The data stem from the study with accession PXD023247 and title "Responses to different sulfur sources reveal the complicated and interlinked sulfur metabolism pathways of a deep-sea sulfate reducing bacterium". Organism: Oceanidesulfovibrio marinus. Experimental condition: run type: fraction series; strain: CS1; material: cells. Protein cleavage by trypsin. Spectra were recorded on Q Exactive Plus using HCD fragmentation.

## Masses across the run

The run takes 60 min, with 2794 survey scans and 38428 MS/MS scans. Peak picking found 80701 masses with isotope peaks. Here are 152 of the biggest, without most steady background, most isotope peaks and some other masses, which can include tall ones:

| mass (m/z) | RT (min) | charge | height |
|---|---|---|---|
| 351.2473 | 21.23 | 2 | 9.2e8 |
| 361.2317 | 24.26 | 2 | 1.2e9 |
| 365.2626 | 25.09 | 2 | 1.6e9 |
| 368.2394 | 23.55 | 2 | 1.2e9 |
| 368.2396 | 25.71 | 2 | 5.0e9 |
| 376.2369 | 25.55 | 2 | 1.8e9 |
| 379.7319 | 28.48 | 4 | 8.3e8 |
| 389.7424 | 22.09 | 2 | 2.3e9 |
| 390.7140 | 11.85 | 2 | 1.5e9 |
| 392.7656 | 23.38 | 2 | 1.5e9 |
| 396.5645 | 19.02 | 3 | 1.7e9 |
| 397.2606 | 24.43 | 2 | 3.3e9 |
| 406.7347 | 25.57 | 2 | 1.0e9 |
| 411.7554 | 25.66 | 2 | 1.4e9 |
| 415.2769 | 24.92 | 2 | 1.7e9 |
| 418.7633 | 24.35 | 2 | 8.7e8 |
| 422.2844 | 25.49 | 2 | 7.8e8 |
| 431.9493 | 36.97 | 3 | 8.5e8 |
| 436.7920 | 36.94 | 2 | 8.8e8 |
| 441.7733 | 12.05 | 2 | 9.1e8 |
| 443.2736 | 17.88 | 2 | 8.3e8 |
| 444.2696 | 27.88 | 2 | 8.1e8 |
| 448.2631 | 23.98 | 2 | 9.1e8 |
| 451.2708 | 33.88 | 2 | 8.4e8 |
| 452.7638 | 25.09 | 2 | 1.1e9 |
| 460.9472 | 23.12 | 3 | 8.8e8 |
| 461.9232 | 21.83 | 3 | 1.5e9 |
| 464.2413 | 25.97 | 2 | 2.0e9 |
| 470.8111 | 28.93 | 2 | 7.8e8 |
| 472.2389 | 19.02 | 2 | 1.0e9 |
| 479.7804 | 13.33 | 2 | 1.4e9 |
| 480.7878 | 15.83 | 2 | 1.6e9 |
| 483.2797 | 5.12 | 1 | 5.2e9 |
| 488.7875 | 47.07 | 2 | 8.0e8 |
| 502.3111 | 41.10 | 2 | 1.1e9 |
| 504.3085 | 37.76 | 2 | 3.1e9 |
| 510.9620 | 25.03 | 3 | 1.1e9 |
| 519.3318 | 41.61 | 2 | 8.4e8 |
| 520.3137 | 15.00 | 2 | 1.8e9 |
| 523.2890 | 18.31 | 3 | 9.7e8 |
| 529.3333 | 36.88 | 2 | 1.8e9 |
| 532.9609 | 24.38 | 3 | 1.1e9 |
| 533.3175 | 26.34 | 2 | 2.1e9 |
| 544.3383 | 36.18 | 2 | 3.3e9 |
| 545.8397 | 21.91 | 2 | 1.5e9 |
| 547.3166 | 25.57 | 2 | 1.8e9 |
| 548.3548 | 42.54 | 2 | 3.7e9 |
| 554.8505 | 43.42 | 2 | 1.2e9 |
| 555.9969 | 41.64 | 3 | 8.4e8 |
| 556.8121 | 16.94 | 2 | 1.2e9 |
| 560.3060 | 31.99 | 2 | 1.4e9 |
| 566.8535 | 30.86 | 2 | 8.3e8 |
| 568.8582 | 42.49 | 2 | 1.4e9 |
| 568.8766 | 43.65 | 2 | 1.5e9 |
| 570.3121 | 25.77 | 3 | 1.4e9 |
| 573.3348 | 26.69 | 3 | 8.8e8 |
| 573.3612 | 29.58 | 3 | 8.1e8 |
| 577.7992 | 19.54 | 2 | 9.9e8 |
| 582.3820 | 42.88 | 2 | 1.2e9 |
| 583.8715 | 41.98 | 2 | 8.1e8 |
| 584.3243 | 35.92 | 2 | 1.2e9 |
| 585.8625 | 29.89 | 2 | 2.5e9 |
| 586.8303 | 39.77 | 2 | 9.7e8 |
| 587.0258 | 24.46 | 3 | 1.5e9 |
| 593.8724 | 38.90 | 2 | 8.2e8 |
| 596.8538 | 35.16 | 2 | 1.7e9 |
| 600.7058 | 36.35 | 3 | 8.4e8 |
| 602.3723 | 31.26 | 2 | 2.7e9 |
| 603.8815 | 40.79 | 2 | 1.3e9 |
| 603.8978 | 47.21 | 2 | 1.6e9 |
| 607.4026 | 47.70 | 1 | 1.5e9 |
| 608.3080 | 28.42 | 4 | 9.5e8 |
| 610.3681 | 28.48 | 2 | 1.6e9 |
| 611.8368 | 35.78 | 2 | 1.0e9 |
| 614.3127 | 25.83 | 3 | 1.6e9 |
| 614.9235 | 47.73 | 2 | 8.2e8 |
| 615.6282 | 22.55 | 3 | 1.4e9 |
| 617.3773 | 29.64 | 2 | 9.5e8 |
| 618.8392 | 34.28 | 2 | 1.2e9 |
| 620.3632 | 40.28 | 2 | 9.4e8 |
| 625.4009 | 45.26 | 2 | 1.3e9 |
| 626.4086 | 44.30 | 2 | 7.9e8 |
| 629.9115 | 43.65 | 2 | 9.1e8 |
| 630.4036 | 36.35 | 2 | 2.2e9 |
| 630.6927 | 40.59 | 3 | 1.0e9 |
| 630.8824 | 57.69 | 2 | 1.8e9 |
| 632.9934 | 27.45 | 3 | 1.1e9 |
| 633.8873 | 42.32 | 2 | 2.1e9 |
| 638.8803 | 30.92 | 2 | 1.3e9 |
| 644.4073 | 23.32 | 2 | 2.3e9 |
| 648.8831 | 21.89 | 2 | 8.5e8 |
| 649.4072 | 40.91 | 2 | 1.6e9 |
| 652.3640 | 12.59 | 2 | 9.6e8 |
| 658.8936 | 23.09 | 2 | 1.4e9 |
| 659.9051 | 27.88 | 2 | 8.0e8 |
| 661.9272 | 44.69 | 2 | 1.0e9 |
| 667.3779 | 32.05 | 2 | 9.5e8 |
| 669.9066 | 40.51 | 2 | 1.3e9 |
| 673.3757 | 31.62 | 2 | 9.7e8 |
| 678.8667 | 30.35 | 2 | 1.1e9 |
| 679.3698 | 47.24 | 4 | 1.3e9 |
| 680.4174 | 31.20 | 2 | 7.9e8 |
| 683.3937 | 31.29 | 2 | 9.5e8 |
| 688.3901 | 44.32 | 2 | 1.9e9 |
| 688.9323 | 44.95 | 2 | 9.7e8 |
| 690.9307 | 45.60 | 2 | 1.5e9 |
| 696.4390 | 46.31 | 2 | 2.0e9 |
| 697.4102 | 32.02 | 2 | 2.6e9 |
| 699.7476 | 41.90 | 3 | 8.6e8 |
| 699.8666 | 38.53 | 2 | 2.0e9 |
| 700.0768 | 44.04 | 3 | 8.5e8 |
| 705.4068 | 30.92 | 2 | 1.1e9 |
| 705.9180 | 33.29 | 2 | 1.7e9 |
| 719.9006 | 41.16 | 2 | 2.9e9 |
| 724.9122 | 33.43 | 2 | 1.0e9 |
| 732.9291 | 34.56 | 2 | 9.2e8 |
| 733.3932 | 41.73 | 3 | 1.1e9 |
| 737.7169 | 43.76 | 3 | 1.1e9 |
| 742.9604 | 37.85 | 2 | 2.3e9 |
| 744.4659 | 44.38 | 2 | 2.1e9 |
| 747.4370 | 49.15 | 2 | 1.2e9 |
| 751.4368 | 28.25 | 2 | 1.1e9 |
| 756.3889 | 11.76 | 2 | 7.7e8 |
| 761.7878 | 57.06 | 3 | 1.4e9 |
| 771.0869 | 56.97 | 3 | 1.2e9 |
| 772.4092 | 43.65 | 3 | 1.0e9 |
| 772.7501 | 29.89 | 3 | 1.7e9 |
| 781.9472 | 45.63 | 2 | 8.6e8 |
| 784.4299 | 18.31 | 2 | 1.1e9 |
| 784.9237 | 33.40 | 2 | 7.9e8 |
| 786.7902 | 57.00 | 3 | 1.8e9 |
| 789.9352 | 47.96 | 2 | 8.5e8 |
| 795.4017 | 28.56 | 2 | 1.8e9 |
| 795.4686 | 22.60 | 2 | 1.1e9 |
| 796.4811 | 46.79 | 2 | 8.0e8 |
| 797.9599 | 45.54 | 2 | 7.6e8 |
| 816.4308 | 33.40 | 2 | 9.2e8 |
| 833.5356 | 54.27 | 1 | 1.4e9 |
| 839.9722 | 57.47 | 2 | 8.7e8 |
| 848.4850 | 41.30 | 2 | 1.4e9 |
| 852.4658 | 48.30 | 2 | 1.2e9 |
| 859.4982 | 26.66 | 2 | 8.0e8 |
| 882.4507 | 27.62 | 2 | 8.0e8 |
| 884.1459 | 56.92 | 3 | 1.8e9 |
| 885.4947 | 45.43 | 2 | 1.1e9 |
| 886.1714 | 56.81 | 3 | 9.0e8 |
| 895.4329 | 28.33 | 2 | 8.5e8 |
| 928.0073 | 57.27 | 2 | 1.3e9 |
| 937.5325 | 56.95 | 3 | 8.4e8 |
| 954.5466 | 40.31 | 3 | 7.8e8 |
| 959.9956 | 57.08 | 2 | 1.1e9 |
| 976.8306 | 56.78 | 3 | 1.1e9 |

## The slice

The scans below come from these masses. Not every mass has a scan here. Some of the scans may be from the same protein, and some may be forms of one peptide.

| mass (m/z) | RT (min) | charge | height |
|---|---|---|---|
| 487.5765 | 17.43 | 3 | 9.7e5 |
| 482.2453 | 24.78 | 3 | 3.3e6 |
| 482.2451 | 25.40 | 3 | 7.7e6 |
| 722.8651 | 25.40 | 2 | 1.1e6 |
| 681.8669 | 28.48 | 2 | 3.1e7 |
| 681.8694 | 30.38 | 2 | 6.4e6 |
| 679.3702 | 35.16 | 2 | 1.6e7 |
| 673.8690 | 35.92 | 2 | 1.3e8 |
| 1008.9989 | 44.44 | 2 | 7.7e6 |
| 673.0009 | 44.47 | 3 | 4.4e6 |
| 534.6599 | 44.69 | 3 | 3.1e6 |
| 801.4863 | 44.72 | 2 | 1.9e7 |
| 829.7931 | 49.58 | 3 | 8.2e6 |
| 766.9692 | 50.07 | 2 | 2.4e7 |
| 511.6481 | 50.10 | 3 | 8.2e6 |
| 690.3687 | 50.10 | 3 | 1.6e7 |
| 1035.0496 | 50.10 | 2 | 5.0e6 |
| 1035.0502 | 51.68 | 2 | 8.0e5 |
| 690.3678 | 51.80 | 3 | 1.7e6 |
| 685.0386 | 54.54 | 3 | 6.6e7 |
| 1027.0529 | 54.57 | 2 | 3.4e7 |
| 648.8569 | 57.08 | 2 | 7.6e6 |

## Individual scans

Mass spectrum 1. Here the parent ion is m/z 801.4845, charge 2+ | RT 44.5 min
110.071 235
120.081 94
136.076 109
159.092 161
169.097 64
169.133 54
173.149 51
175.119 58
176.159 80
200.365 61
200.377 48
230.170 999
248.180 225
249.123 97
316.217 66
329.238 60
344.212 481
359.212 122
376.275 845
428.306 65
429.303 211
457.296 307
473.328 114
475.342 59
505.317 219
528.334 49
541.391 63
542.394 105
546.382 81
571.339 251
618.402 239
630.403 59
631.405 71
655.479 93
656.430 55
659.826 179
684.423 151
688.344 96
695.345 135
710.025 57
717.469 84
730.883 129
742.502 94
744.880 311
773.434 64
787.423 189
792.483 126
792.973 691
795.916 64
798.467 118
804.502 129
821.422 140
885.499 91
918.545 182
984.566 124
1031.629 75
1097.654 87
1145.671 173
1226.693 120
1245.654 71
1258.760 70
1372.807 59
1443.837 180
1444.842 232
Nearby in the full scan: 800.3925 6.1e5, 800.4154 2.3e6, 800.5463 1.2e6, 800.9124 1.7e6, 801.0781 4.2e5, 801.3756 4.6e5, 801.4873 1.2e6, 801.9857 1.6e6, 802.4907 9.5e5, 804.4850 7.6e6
Top hit: [+229.1629]-NINLNSVLEK[+229.1629] (confident)
From: Uncharacterized protein (DQK91_20120, A0A6P1ZAH5)
What each peak is: [(230.170, "cleaved tag"), (376.275, "y1"), (792.973, "p-NH3(2+)"), (344.212, "b1"), (457.296, "b2"), (571.339, "b3"), (618.402, "y3"), (505.317, "y2"), (429.303, "a2"), (918.545, "y6"), (1145.671, "y8"), (684.423, "b4"), (804.502, "y5"), (792.483, "p-H2O(2+)"), (984.566, "b7"), (1226.693, "b9"), (798.467, "b5"), (885.499, "b6"), (1097.654, "b8"), (717.469, "y4"), (1031.629, "y7"), (1258.760, "y9"), (316.217, "a1"), (656.430, "a4")]

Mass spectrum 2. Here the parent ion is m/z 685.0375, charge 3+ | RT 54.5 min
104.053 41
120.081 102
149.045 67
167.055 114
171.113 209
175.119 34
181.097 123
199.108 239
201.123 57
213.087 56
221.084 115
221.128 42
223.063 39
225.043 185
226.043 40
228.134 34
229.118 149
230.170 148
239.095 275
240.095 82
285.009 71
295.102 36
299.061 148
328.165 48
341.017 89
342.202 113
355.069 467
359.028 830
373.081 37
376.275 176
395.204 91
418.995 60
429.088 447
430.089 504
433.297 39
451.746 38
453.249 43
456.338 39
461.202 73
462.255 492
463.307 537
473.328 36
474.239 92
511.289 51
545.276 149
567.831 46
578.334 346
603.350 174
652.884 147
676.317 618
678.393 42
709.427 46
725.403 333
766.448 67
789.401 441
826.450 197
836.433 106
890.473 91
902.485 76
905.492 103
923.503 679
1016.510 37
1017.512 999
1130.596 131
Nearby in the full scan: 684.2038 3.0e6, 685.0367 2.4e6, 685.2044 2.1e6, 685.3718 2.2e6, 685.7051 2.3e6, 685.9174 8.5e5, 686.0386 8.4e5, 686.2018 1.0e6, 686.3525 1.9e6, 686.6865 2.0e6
Top hit: [+229.1629]-EDAMILDIPTFDSK[+229.1629] (confident)
From: DUF1214 domain-containing protein (E8L03_07225, A0ABX6NKZ0)
What each peak is: [(1017.512, "b7"), (923.503, "y6"), (676.317, "b4"), (463.307, "y2"), (462.255, "y6(2+)"), (789.401, "b5"), (578.334, "y3"), (725.403, "y4"), (199.108, "int. PT"), (171.113, "int. PT-CO"), (826.450, "y5"), (376.275, "y1"), (545.276, "b3"), (229.118, "int. LD"), (230.170, "cleaved tag"), (1130.596, "b8"), (181.097, "int. PT-H2O"), (342.202, "int. ILD"), (905.492, "y6-H2O"), (120.081, "immonium F"), (474.239, "b2"), (902.485, "b6"), (461.202, "int. PTFD"), (201.123, "int. LD-CO"), (453.249, "y6-H2O(2+)"), (104.053, "immonium M")]

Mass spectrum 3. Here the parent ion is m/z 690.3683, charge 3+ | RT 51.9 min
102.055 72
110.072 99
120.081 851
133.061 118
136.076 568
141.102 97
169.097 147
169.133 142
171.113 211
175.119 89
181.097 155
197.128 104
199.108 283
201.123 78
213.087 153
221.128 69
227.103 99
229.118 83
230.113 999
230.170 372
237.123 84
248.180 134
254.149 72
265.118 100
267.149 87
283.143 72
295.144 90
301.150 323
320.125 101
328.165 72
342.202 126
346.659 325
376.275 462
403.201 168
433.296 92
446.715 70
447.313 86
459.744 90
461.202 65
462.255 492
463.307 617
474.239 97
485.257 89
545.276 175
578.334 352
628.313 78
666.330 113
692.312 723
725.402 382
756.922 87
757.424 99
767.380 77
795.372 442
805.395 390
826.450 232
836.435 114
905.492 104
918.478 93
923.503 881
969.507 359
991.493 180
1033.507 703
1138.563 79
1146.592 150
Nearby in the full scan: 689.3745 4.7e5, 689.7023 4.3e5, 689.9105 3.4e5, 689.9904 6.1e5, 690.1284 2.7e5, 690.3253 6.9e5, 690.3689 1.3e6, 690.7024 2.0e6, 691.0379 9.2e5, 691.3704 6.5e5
Relative to scan 2, this peptide measures about 15.99 Da heavier. The peaks in common include scan 2's b3, y1, y2, y3, y4, y5, y6 and y6(2+). Shifted by that mass: scan 2's b4 to 692.312, b5 to 805.395, b6 to 918.478, b7 to 1033.507, b8 to 1146.592.
Top hit: [+229.1629]-EDAM[+15.9949]ILDIPTFDSK[+229.1629] (confident)
From: DUF1214 domain-containing protein (E8L03_07225, A0ABX6NKZ0)
What each peak is: [(923.503, "y6"), (120.081, "immonium F"), (692.312, "b4"), (1033.507, "b7"), (463.307, "y2"), (462.255, "y6(2+)"), (376.275, "y1"), (805.395, "b5"), (725.402, "y4"), (230.170, "cleaved tag"), (969.507, "b7-CH4SO"), (578.334, "y3"), (199.108, "int. PT"), (826.450, "y5"), (171.113, "int. PT-CO"), (545.276, "b3"), (181.097, "int. PT-H2O"), (1146.592, "b8"), (342.202, "int. ILD"), (905.492, "y6-H2O"), (474.239, "b2"), (918.478, "b6"), (229.118, "int. LD"), (201.123, "int. LD-CO"), (628.313, "b4-CH4SO"), (102.055, "immonium E"), (461.202, "int. PTFD")]

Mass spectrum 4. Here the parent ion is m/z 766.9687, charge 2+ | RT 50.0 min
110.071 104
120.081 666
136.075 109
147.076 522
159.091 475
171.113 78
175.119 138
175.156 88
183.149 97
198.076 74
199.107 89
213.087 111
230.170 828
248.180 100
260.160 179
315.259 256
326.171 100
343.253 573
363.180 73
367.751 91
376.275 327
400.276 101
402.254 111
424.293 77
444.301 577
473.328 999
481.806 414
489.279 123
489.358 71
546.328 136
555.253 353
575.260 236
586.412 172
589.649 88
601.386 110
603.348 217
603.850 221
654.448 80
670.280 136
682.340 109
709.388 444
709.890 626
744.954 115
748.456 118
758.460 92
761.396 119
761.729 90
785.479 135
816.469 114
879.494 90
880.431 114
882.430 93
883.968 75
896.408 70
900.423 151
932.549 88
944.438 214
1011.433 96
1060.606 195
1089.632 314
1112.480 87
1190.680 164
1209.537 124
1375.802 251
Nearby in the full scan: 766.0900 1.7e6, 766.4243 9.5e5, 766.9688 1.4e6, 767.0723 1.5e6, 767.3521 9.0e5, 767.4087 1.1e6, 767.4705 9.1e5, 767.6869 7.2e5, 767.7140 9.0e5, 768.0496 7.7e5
Top hit: [+229.1629]-ITPLMFQPK[+229.1629] (confident)
From: DUF1214 domain-containing protein (E8L03_07225, A0ABX6NKZ0)
What each peak is: [(473.328, "y2"), (230.170, "cleaved tag"), (120.081, "immonium F"), (444.301, "b2"), (343.253, "b1"), (376.275, "y1"), (1089.632, "y7"), (315.259, "a1"), (1060.606, "b7"), (1190.680, "y8"), (785.479, "b5"), (748.456, "y4"), (601.386, "y3"), (758.460, "p-NH3(2+)"), (879.494, "y5"), (932.549, "b6")]

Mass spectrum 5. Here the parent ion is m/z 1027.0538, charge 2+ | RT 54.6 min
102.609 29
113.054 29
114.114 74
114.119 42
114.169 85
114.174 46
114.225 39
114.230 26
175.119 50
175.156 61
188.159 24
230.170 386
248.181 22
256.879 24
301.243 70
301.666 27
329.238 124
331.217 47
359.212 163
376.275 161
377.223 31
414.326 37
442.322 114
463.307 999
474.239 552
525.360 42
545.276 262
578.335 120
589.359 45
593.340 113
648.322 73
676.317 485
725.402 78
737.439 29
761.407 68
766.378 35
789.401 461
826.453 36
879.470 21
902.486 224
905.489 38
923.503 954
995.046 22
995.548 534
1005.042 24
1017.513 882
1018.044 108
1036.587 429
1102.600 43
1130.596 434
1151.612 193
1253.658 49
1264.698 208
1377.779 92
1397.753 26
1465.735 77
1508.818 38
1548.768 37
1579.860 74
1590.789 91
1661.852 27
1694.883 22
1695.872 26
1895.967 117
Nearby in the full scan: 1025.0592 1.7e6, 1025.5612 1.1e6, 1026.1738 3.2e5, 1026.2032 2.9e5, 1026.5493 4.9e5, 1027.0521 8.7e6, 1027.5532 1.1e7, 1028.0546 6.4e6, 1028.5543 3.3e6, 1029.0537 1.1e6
The same neutral mass as scan 2, at another charge and at about the same time. The peaks in common include that scan's b7, b8, y1, y2, y3, y4, y5 and y6.
Top hit: [+229.1629]-EDAMILDIPTFDSK[+229.1629] (confident)
From: DUF1214 domain-containing protein (E8L03_07225, A0ABX6NKZ0)
What each peak is: [(463.307, "y2"), (923.503, "y6"), (1017.513, "b7"), (474.239, "b2"), (676.317, "b4"), (789.401, "b5"), (1130.596, "b8"), (1036.587, "y7"), (230.170, "cleaved tag"), (545.276, "b3"), (902.486, "b6"), (1264.698, "y9"), (1151.612, "y8"), (359.212, "b1"), (376.275, "y1"), (578.335, "y3"), (1018.044, "p-H2O(2+)"), (1377.779, "y10"), (1590.789, "b12"), (725.402, "y4"), (1579.860, "y12"), (648.322, "a4"), (761.407, "a5"), (331.217, "a1"), (1102.600, "a8"), (905.489, "y6-H2O"), (1508.818, "y11"), (826.453, "y5"), (1695.872, "y13 isotope"), (1694.883, "y13")]

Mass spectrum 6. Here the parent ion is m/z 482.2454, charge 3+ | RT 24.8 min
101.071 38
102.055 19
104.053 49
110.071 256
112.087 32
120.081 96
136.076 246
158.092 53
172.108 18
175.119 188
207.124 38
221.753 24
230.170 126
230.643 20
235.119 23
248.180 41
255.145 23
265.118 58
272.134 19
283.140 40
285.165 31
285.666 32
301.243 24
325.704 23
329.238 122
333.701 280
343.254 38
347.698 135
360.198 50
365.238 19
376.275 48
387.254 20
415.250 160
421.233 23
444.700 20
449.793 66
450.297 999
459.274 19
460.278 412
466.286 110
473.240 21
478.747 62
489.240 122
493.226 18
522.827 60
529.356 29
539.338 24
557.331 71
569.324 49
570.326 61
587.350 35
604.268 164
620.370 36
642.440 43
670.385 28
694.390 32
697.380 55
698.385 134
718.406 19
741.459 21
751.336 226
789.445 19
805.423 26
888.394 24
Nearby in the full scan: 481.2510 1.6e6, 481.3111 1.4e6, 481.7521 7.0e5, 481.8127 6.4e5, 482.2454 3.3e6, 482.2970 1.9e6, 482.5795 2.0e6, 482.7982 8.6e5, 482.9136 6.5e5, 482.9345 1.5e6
Top hit: [+229.1629]-VMPHFNEADR (confident)
From: DUF1214 domain-containing protein (E8L03_07225, A0ABX6NKZ0) (or a close relative)
What each peak is: [(460.278, "b2"), (110.071, "immonium H"), (751.336, "y6"), (175.119, "y1"), (604.268, "y5"), (347.698, "b4(2+)"), (230.170, "cleaved tag"), (329.238, "b1"), (120.081, "immonium F"), (557.331, "b3"), (158.092, "y1-NH3"), (104.053, "immonium M"), (694.390, "b4"), (112.087, "immonium R-NH3"), (888.394, "y7"), (301.243, "a1"), (421.233, "b5(2+)"), (444.700, "y7(2+)"), (272.134, "y2-H2O"), (102.055, "immonium E"), (493.226, "y8(2+)")]

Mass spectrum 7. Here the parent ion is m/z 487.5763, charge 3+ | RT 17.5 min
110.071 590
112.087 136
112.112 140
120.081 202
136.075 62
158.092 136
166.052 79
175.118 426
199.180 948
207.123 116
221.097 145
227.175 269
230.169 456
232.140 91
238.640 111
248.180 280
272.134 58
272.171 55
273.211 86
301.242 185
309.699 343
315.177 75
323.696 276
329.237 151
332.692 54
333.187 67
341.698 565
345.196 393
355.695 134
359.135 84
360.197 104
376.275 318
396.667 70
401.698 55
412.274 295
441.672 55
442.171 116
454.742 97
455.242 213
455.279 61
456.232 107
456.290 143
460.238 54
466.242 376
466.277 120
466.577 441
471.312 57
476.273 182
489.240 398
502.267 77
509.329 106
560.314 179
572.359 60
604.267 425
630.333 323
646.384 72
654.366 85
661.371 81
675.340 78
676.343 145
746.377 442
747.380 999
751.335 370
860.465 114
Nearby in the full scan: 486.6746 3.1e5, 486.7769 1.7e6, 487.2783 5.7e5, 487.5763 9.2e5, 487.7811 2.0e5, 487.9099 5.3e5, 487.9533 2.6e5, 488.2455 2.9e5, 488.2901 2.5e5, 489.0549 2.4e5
Against scan 6, the neutral mass is about 15.99 Da heavier. The peaks in common include scan 6's b1, y1, y5 and y6. Moved by the same mass, divided by the ion's charge: that scan's b2 to 476.273, b4(2+) to 355.695.
Top hit: [+229.1629]-VM[+15.9949]PHFNEADR (confident)
From: DUF1214 domain-containing protein (E8L03_07225, A0ABX6NKZ0) (or a close relative)
What each peak is: [(110.071, "immonium H"), (230.169, "cleaved tag"), (466.577, "p-CH4SO(3+) isotope"), (175.118, "y1"), (604.267, "y5"), (466.242, "p-CH4SO(3+)"), (751.335, "y6"), (412.274, "b2-CH4SO"), (120.081, "immonium F"), (301.242, "a1"), (476.273, "b2"), (329.237, "b1"), (112.087, "immonium R-NH3"), (158.092, "y1-NH3"), (355.695, "b4(2+)"), (509.329, "b3-CH4SO"), (646.384, "b4-CH4SO"), (272.134, "y2-H2O")]

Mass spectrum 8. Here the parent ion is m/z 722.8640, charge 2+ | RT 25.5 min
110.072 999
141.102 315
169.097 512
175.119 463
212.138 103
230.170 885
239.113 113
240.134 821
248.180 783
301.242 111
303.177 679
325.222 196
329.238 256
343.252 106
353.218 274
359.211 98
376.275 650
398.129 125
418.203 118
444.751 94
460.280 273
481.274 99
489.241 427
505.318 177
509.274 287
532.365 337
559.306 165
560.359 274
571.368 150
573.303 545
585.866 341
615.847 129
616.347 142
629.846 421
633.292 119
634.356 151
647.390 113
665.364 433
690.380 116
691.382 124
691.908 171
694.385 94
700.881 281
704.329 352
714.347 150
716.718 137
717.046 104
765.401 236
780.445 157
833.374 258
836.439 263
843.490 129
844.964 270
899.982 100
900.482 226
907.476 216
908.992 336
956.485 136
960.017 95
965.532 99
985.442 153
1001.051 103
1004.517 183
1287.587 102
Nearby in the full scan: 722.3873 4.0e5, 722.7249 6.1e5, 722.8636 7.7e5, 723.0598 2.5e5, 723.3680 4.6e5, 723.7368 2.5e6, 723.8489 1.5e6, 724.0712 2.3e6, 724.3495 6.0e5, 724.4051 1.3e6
Same neutral mass as scan 6, in a different charge state. Recurring here: that scan's b1, b2, b4 and y1.
Top hit: [+229.1629]-VMPHFNEADR (probable)
From: DUF1214 domain-containing protein (E8L03_07225, A0ABX6NKZ0) (or a close relative)
What each peak is: [(110.072, "immonium H"), (230.170, "cleaved tag"), (175.119, "y1"), (460.280, "b2"), (329.238, "b1"), (985.442, "y8"), (714.347, "p-NH3(2+)"), (301.242, "a1"), (694.385, "b4")]

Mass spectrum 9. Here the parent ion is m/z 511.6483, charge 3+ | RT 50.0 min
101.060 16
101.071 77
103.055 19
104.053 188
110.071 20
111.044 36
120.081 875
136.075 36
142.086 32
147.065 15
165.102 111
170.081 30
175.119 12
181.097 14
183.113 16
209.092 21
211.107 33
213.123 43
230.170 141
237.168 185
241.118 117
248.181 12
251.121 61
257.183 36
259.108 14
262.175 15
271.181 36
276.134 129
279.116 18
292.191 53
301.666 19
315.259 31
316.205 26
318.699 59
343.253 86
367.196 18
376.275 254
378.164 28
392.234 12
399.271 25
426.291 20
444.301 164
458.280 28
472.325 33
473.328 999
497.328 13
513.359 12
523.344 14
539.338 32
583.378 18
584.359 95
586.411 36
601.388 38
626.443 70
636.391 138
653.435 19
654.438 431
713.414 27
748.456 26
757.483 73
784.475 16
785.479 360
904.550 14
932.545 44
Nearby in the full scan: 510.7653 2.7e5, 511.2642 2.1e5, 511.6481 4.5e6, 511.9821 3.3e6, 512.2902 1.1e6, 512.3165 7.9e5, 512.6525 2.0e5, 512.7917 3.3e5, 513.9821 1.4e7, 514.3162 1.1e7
The same neutral mass as scan 4, in a different charge state and at about the same time. Recurring here: scan 4's b1, b2, b5, b6, y1, y2, y3 and y4.
Top hit: [+229.1629]-ITPLMFQPK[+229.1629] (confident)
From: DUF1214 domain-containing protein (E8L03_07225, A0ABX6NKZ0)
What each peak is: [(473.328, "y2"), (120.081, "immonium F"), (654.438, "b4"), (785.479, "b5"), (376.275, "y1"), (104.053, "immonium M"), (237.168, "y2(2+)"), (444.301, "b2"), (230.170, "cleaved tag"), (276.134, "int. FQ"), (584.359, "y3-NH3"), (343.253, "b1"), (101.071, "immonium Q"), (757.483, "a5"), (626.443, "a4"), (251.121, "int. MF-CO"), (932.545, "b6"), (601.388, "y3"), (315.259, "a1"), (748.456, "y4"), (426.291, "b2-H2O"), (279.116, "int. MF"), (583.378, "y3-H2O"), (904.550, "a6"), (523.344, "b3-H2O"), (513.359, "a3")]

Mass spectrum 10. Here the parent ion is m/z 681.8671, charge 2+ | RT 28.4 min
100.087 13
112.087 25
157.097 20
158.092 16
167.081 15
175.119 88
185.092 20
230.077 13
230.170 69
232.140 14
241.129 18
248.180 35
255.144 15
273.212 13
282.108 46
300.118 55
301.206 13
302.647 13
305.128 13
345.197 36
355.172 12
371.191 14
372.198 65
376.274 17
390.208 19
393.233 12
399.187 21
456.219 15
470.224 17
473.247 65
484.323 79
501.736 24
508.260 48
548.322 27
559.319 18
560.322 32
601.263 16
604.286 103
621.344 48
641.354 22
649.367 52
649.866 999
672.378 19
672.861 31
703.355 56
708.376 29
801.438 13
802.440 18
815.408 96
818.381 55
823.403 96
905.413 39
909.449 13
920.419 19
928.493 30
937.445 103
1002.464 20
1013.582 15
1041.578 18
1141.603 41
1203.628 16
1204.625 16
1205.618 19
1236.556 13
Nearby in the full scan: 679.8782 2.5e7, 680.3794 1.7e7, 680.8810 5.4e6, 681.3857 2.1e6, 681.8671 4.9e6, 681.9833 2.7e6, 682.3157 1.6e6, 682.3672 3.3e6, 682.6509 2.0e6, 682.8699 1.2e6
Top hit: [+229.1629]-DQNLDIIM[+15.9949]R (probable)
From: DUF1214 domain-containing protein (E8L03_07225, A0ABX6NKZ0)
What each peak is: [(649.866, "p-CH4SO(2+)"), (815.408, "b5"), (175.119, "y1"), (484.323, "y4-CH4SO"), (230.170, "cleaved tag"), (345.197, "b1"), (672.861, "p-H2O(2+)"), (928.493, "b6"), (548.322, "y4"), (112.087, "immonium R-NH3"), (1041.578, "b7"), (158.092, "y1-NH3"), (1013.582, "a7"), (305.128, "y2-NH3")]

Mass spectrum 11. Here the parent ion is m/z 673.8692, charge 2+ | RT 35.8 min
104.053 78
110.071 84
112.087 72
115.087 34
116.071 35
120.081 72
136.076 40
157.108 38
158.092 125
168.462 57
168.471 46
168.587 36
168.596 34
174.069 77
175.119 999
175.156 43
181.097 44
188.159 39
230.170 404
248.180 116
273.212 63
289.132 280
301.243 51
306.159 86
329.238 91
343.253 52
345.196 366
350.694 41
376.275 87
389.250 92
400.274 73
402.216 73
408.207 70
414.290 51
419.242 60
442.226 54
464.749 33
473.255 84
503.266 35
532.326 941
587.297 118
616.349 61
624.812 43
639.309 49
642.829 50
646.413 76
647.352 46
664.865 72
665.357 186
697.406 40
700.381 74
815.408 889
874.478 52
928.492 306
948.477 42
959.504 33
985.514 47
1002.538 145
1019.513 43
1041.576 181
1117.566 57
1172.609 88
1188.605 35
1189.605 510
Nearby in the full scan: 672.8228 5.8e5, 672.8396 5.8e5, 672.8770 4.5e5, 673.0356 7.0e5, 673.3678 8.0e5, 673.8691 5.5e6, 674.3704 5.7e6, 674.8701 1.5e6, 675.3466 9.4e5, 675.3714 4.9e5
Relative to scan 10, this peptide measures about 16.00 Da lighter. Shared peaks include scan 10's b1, b5, b6, b7 and y1. Moved by the same mass: scan 10's y4 to 532.326.
Top hit: [+229.1629]-DQNLDIIMR (confident)
From: DUF1214 domain-containing protein (E8L03_07225, A0ABX6NKZ0)
What each peak is: [(175.119, "y1"), (532.326, "y4"), (815.408, "b5"), (230.170, "cleaved tag"), (345.196, "b1"), (928.492, "b6"), (289.132, "y2-NH3"), (665.357, "p-NH3(2+)"), (1041.576, "b7"), (1002.538, "y8"), (158.092, "y1-NH3"), (587.297, "b3"), (1172.609, "b8"), (306.159, "y2"), (473.255, "b2"), (104.053, "immonium M"), (700.381, "b4"), (402.216, "y3-NH3"), (112.087, "immonium R-NH3"), (664.865, "p-H2O(2+)"), (419.242, "y3"), (874.478, "y7"), (985.514, "y8-NH3"), (647.352, "y5"), (157.108, "y1-H2O")]

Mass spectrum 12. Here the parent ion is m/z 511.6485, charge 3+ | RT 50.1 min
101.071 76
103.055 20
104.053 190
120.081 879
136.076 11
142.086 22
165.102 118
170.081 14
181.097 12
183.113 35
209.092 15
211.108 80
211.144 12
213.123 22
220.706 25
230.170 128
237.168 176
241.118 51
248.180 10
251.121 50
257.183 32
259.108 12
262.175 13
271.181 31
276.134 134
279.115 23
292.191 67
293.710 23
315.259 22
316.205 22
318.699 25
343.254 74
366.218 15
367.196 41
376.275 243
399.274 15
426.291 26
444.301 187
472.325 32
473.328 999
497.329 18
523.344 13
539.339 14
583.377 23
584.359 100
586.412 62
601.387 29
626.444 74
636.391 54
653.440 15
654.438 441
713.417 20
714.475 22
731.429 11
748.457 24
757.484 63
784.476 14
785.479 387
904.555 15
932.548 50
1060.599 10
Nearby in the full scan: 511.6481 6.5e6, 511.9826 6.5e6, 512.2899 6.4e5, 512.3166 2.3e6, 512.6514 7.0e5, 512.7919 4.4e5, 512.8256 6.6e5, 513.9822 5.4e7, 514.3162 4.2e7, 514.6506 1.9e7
The same precursor as scan 9 and at about the same time. Recurring here: scan 9's b4, b5, b6, y1, y2, y2(2+), y3 and y4.
Top hit: [+229.1629]-ITPLMFQPK[+229.1629] (confident)
From: DUF1214 domain-containing protein (E8L03_07225, A0ABX6NKZ0)
What each peak is: [(473.328, "y2"), (120.081, "immonium F"), (654.438, "b4"), (785.479, "b5"), (376.275, "y1"), (104.053, "immonium M"), (444.301, "b2"), (237.168, "y2(2+)"), (276.134, "int. FQ"), (230.170, "cleaved tag"), (584.359, "y3-NH3"), (101.071, "immonium Q"), (626.444, "a4"), (343.254, "b1"), (757.484, "a5"), (932.548, "b6"), (251.121, "int. MF-CO"), (601.387, "y3"), (426.291, "b2-H2O"), (748.457, "y4"), (279.115, "int. MF"), (583.377, "y3-H2O"), (315.259, "a1"), (904.555, "a6"), (366.218, "y4-NH3(2+)"), (523.344, "b3-H2O"), (211.144, "int. PL"), (731.429, "y4-NH3"), (1060.599, "b7")]

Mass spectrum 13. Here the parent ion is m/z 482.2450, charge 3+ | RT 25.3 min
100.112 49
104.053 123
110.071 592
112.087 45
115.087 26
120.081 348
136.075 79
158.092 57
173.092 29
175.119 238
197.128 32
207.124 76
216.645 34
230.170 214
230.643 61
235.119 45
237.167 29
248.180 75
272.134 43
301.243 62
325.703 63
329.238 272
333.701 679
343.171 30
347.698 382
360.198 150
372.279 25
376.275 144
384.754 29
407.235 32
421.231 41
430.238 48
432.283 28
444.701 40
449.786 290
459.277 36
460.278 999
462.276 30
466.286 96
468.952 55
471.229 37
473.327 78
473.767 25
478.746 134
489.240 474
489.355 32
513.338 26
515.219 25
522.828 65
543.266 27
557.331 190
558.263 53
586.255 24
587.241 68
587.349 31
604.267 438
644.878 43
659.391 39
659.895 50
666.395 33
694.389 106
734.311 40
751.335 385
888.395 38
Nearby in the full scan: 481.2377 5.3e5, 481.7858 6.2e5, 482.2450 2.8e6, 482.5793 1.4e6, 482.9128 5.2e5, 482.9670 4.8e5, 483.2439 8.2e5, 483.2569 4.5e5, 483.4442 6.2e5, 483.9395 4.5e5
Same neutral mass as scan 8, in a different charge state and at about the same time. The peaks in common include that scan's b1, b2, b4 and y1.
Top hit: [+229.1629]-VMPHFNEADR (confident)
From: DUF1214 domain-containing protein (E8L03_07225, A0ABX6NKZ0) (or a close relative)
What each peak is: [(460.278, "b2"), (110.071, "immonium H"), (604.267, "y5"), (751.335, "y6"), (347.698, "b4(2+)"), (120.081, "immonium F"), (329.238, "b1"), (175.119, "y1"), (230.170, "cleaved tag"), (557.331, "b3"), (104.053, "immonium M"), (694.389, "b4"), (207.124, "int. PH-CO"), (587.241, "y5-NH3"), (301.243, "a1"), (158.092, "y1-NH3"), (112.087, "immonium R-NH3"), (235.119, "int. PH"), (272.134, "y2-H2O"), (421.231, "b5(2+)"), (734.311, "y6-NH3"), (444.701, "y7(2+)"), (888.395, "y7"), (666.395, "a4"), (343.171, "y3-H2O"), (432.283, "a2"), (586.255, "y5-H2O")]

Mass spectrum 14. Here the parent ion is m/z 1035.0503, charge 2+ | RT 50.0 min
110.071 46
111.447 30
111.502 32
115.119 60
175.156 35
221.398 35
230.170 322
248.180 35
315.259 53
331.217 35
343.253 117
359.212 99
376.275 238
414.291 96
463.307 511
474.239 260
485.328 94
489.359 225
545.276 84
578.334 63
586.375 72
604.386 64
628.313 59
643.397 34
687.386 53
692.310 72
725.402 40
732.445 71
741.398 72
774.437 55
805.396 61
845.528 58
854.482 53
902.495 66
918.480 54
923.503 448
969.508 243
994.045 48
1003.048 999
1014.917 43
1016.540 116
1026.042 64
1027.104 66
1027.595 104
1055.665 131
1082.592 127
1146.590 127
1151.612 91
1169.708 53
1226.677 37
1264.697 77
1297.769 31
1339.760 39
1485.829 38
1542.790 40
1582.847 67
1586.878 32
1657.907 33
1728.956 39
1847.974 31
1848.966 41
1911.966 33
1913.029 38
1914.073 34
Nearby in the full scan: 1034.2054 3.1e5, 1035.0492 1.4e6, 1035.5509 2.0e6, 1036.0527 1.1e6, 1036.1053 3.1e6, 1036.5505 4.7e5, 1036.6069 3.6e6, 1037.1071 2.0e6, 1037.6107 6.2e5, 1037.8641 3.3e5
Same neutral mass as scan 3, at another charge, but 2 min earlier. Recurring here: scan 3's b5, b6, b8, y1, y2, y3, y4 and y6.
Top hit: [+229.1629]-EDAM[+15.9949]ILDIPTFDSK[+229.1629] (confident)
From: DUF1214 domain-containing protein (E8L03_07225, A0ABX6NKZ0)
What each peak is: [(1003.048, "p-CH4SO(2+)"), (463.307, "y2"), (923.503, "y6"), (230.170, "cleaved tag"), (474.239, "b2"), (969.508, "b7-CH4SO"), (376.275, "y1"), (1146.590, "b8"), (1082.592, "b8-CH4SO"), (359.212, "b1"), (1151.612, "y8"), (545.276, "b3"), (1264.697, "y9"), (692.310, "b4"), (741.398, "b5-CH4SO"), (1026.042, "p-H2O(2+)"), (578.334, "y3"), (805.396, "b5"), (628.313, "b4-CH4SO"), (918.480, "b6"), (854.482, "b6-CH4SO"), (1542.790, "b12-CH4SO"), (725.402, "y4"), (331.217, "a1")]

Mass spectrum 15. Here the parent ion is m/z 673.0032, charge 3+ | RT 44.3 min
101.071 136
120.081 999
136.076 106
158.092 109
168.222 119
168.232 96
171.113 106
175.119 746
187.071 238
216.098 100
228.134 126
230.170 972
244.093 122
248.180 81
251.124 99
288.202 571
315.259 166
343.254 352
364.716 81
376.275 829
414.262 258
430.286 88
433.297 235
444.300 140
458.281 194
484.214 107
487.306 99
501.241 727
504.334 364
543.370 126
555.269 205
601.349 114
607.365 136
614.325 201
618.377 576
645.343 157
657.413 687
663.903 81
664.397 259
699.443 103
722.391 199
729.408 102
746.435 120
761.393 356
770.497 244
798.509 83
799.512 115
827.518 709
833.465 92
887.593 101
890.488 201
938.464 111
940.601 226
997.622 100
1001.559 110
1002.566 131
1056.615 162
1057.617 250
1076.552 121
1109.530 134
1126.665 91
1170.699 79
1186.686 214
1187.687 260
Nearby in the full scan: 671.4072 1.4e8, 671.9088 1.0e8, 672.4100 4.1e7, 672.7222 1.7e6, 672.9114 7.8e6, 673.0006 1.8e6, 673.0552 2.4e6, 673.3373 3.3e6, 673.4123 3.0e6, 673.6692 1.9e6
Top hit: [+229.1629]-TLYDTDNGFFIPNDR (confident)
From: DUF1214 domain-containing protein (E8L03_07225, A0ABX6NKZ0)
What each peak is: [(120.081, "immonium F"), (230.170, "cleaved tag"), (175.119, "y1"), (501.241, "y4"), (761.393, "y6"), (614.325, "y5"), (722.391, "b4"), (444.300, "b2"), (607.365, "b3"), (1109.530, "b8"), (938.464, "b6"), (158.092, "y1-NH3"), (484.214, "y4-NH3"), (136.076, "immonium Y"), (251.124, "y4(2+)")]

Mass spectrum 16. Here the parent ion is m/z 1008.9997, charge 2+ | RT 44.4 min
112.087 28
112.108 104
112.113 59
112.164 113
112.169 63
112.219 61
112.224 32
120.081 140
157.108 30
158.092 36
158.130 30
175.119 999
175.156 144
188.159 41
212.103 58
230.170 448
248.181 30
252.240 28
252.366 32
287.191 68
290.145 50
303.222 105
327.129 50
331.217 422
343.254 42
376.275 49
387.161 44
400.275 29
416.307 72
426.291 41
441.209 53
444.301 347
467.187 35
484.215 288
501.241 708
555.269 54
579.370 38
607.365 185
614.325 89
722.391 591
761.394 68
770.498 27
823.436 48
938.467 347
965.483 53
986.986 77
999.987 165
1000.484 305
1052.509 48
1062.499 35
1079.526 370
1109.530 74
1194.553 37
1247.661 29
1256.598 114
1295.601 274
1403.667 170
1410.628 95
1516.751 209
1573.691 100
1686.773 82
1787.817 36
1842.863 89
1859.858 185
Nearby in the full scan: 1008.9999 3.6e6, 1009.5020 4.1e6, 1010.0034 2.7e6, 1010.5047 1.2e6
The same neutral mass as scan 15, in a different charge state and at about the same time. Recurring here: that scan's b3, b4, b6, b8, y1, y4, y5 and y6.
Top hit: [+229.1629]-TLYDTDNGFFIPNDR (confident)
From: DUF1214 domain-containing protein (E8L03_07225, A0ABX6NKZ0)
What each peak is: [(175.119, "y1"), (501.241, "y4"), (722.391, "b4"), (230.170, "cleaved tag"), (331.217, "b1"), (1079.526, "y9"), (444.301, "b2"), (938.467, "b6"), (1000.484, "p-NH3(2+)"), (484.215, "y4-NH3"), (1295.601, "y11"), (1516.751, "b11"), (607.365, "b3"), (1403.667, "b10"), (999.987, "p-H2O(2+)"), (120.081, "immonium F"), (1256.598, "b9"), (303.222, "a1"), (1573.691, "y13"), (1410.628, "y12"), (1842.863, "b14"), (614.325, "y5"), (1686.773, "y14"), (1109.530, "b8"), (416.307, "a2"), (761.394, "y6"), (212.103, "int. PN"), (965.483, "y8"), (290.145, "y2"), (327.129, "int. PND"), (823.436, "b5"), (1052.509, "b7"), (387.161, "y3-NH3"), (426.291, "b2-H2O"), (579.370, "a3"), (1194.553, "y10"), (158.092, "y1-NH3"), (1062.499, "y9-NH3"), (157.108, "y1-H2O"), (112.087, "immonium R-NH3")]

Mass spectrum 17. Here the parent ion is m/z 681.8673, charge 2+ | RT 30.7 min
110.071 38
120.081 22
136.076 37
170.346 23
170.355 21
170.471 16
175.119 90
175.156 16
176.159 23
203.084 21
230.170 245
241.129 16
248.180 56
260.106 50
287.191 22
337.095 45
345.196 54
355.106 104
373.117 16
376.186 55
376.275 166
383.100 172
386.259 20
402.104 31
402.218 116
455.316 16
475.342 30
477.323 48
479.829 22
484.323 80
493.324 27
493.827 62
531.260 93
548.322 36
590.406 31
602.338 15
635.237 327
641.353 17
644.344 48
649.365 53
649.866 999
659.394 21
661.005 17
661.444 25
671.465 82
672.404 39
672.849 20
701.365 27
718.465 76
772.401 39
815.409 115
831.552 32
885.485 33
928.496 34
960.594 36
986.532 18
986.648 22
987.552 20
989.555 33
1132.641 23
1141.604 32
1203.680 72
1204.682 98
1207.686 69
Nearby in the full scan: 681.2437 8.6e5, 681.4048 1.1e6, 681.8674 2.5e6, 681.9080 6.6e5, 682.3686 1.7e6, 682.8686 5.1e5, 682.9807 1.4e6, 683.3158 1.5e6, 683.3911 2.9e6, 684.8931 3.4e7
The same precursor as scan 10, but 2 min later. Shared peaks include scan 10's b1, b5, b6, y1 and y4.
Top hit: [+229.1629]-DQNLDIIM[+15.9949]R (probable)
From: DUF1214 domain-containing protein (E8L03_07225, A0ABX6NKZ0)
What each peak is: [(649.866, "p-CH4SO(2+)"), (230.170, "cleaved tag"), (815.409, "b5"), (175.119, "y1"), (484.323, "y4-CH4SO"), (345.196, "b1"), (548.322, "y4"), (928.496, "b6")]
Probable co-eluting peptide: [+229.1629]-GDEIGALTK[+229.1629], charge 2, m/z 681.41; its peaks: y1 376.275, b2 402.218, y2 477.323, b3 531.260, y3 590.406, b4 644.344, y4 661.444, b5 701.365, y5 718.465, b6 772.401, y6 831.552, b7 885.485, y7 960.594, b8 986.532

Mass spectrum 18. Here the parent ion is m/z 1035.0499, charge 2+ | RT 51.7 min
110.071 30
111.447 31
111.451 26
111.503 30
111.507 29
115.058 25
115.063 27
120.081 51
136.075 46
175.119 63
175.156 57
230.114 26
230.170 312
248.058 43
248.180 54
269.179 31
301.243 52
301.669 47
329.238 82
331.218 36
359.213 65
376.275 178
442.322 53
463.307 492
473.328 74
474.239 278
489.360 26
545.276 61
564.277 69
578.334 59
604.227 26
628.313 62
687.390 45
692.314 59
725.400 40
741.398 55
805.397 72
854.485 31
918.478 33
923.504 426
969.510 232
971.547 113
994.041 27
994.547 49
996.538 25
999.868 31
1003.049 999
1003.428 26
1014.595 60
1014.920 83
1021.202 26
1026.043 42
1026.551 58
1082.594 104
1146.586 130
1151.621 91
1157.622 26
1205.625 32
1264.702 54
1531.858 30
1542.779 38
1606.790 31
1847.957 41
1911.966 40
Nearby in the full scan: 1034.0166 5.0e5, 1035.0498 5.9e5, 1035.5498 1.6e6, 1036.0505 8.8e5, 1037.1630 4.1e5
Same precursor as scan 14, but 2 min later. Shared peaks include that scan's b8, y1, y2, y3, y4, y6, y8 and y9.
Top hit: [+229.1629]-EDAM[+15.9949]ILDIPTFDSK[+229.1629] (confident)
From: DUF1214 domain-containing protein (E8L03_07225, A0ABX6NKZ0)
What each peak is: [(1003.049, "p-CH4SO(2+)"), (463.307, "y2"), (923.504, "y6"), (230.170, "cleaved tag"), (474.239, "b2"), (969.510, "b7-CH4SO"), (376.275, "y1"), (1146.586, "b8"), (1082.594, "b8-CH4SO"), (1151.621, "y8"), (805.397, "b5"), (359.213, "b1"), (628.313, "b4-CH4SO"), (545.276, "b3"), (692.314, "b4"), (578.334, "y3"), (1026.551, "p-H2O(2+) isotope"), (741.398, "b5-CH4SO"), (1264.702, "y9"), (120.081, "immonium F"), (1026.043, "p-H2O(2+)"), (725.400, "y4"), (1542.779, "b12-CH4SO"), (331.218, "a1"), (918.478, "b6"), (1606.790, "b12"), (854.485, "b6-CH4SO"), (1531.858, "y12-CH4SO")]

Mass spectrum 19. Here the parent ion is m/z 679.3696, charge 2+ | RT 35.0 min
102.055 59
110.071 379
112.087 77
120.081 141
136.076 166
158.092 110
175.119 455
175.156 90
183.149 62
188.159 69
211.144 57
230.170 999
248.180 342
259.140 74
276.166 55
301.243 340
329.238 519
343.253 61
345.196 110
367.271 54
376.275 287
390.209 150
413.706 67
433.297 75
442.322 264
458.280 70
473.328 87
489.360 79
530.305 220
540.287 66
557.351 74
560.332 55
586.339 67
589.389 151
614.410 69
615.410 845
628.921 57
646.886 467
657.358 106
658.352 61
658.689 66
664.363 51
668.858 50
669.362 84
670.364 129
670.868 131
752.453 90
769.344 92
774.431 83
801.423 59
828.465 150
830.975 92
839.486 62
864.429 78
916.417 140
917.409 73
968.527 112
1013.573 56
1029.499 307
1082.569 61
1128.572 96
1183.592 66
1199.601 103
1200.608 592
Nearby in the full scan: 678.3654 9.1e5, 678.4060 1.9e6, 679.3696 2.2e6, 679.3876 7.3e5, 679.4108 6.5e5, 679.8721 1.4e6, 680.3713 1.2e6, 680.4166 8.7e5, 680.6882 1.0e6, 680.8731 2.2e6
Top hit: [+229.1629]-VLFYSENTR (confident)
From: DUF1214 domain-containing protein (E8L03_07225, A0ABX6NKZ0)
What each peak is: [(230.170, "cleaved tag"), (329.238, "b1"), (175.119, "y1"), (301.243, "a1"), (1029.499, "y8"), (442.322, "b2"), (136.076, "immonium Y"), (589.389, "b3"), (390.209, "y3"), (120.081, "immonium F"), (916.417, "y7"), (670.868, "p-H2O(2+) isotope"), (670.364, "p-H2O(2+)"), (968.527, "b6"), (158.092, "y1-NH3"), (769.344, "y6"), (752.453, "b4"), (112.087, "immonium R-NH3"), (259.140, "y2-NH3"), (839.486, "b5"), (1082.569, "b7"), (102.055, "immonium E"), (276.166, "y2")]

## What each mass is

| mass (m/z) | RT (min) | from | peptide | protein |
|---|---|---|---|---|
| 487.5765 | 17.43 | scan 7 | [+229.1629]-VM[+15.9949]PHFNEADR | DUF1214 domain-containing protein (A0ABX6NKZ0) (or a close relative) |
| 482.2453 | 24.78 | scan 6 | [+229.1629]-VMPHFNEADR | DUF1214 domain-containing protein (A0ABX6NKZ0) (or a close relative) |
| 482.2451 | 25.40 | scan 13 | [+229.1629]-VMPHFNEADR | DUF1214 domain-containing protein (A0ABX6NKZ0) (or a close relative) |
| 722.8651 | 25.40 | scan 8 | [+229.1629]-VMPHFNEADR | DUF1214 domain-containing protein (A0ABX6NKZ0) (or a close relative) |
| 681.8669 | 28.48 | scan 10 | [+229.1629]-DQNLDIIM[+15.9949]R | DUF1214 domain-containing protein (A0ABX6NKZ0) |
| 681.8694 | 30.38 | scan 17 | [+229.1629]-DQNLDIIM[+15.9949]R | DUF1214 domain-containing protein (A0ABX6NKZ0) |
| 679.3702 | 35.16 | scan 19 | [+229.1629]-VLFYSENTR | DUF1214 domain-containing protein (A0ABX6NKZ0) |
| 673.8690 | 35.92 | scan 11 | [+229.1629]-DQNLDIIMR | DUF1214 domain-containing protein (A0ABX6NKZ0) |
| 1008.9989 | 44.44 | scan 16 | [+229.1629]-TLYDTDNGFFIPNDR | DUF1214 domain-containing protein (A0ABX6NKZ0) |
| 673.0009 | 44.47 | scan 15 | [+229.1629]-TLYDTDNGFFIPNDR | DUF1214 domain-containing protein (A0ABX6NKZ0) |
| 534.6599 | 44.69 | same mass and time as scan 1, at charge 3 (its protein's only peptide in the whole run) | [+229.1629]-NINLNSVLEK[+229.1629] | Uncharacterized protein (A0A6P1ZAH5) (rests on one peptide) |
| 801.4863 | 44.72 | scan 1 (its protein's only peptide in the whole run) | [+229.1629]-NINLNSVLEK[+229.1629] | Uncharacterized protein (A0A6P1ZAH5) (rests on one peptide) |
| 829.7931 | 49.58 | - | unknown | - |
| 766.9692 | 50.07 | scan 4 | [+229.1629]-ITPLMFQPK[+229.1629] | DUF1214 domain-containing protein (A0ABX6NKZ0) |
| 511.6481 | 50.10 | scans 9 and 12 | [+229.1629]-ITPLMFQPK[+229.1629] | DUF1214 domain-containing protein (A0ABX6NKZ0) |
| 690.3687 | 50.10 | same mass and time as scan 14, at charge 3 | [+229.1629]-EDAM[+15.9949]ILDIPTFDSK[+229.1629] | DUF1214 domain-containing protein (A0ABX6NKZ0) |
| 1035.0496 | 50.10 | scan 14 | [+229.1629]-EDAM[+15.9949]ILDIPTFDSK[+229.1629] | DUF1214 domain-containing protein (A0ABX6NKZ0) |
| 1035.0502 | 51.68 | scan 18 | [+229.1629]-EDAM[+15.9949]ILDIPTFDSK[+229.1629] | DUF1214 domain-containing protein (A0ABX6NKZ0) |
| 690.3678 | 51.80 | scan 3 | [+229.1629]-EDAM[+15.9949]ILDIPTFDSK[+229.1629] | DUF1214 domain-containing protein (A0ABX6NKZ0) |
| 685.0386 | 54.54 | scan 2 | [+229.1629]-EDAMILDIPTFDSK[+229.1629] | DUF1214 domain-containing protein (A0ABX6NKZ0) |
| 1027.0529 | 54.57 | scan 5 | [+229.1629]-EDAMILDIPTFDSK[+229.1629] | DUF1214 domain-containing protein (A0ABX6NKZ0) |
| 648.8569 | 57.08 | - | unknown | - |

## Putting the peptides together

- Scans 2, 3, 4, 5, 6, 7, 8, 9, 10, 11, 12, 13, 14, 15, 16, 17, 18 and 19: 6 peptides of DUF1214 domain-containing protein (E8L03_07225, A0ABX6NKZ0). These scans cover residues 50-63, 93-101, 128-137, 259-267, 329-343 and 386-394 of its 415 residues. 1 of the peptides could also come from a close relative.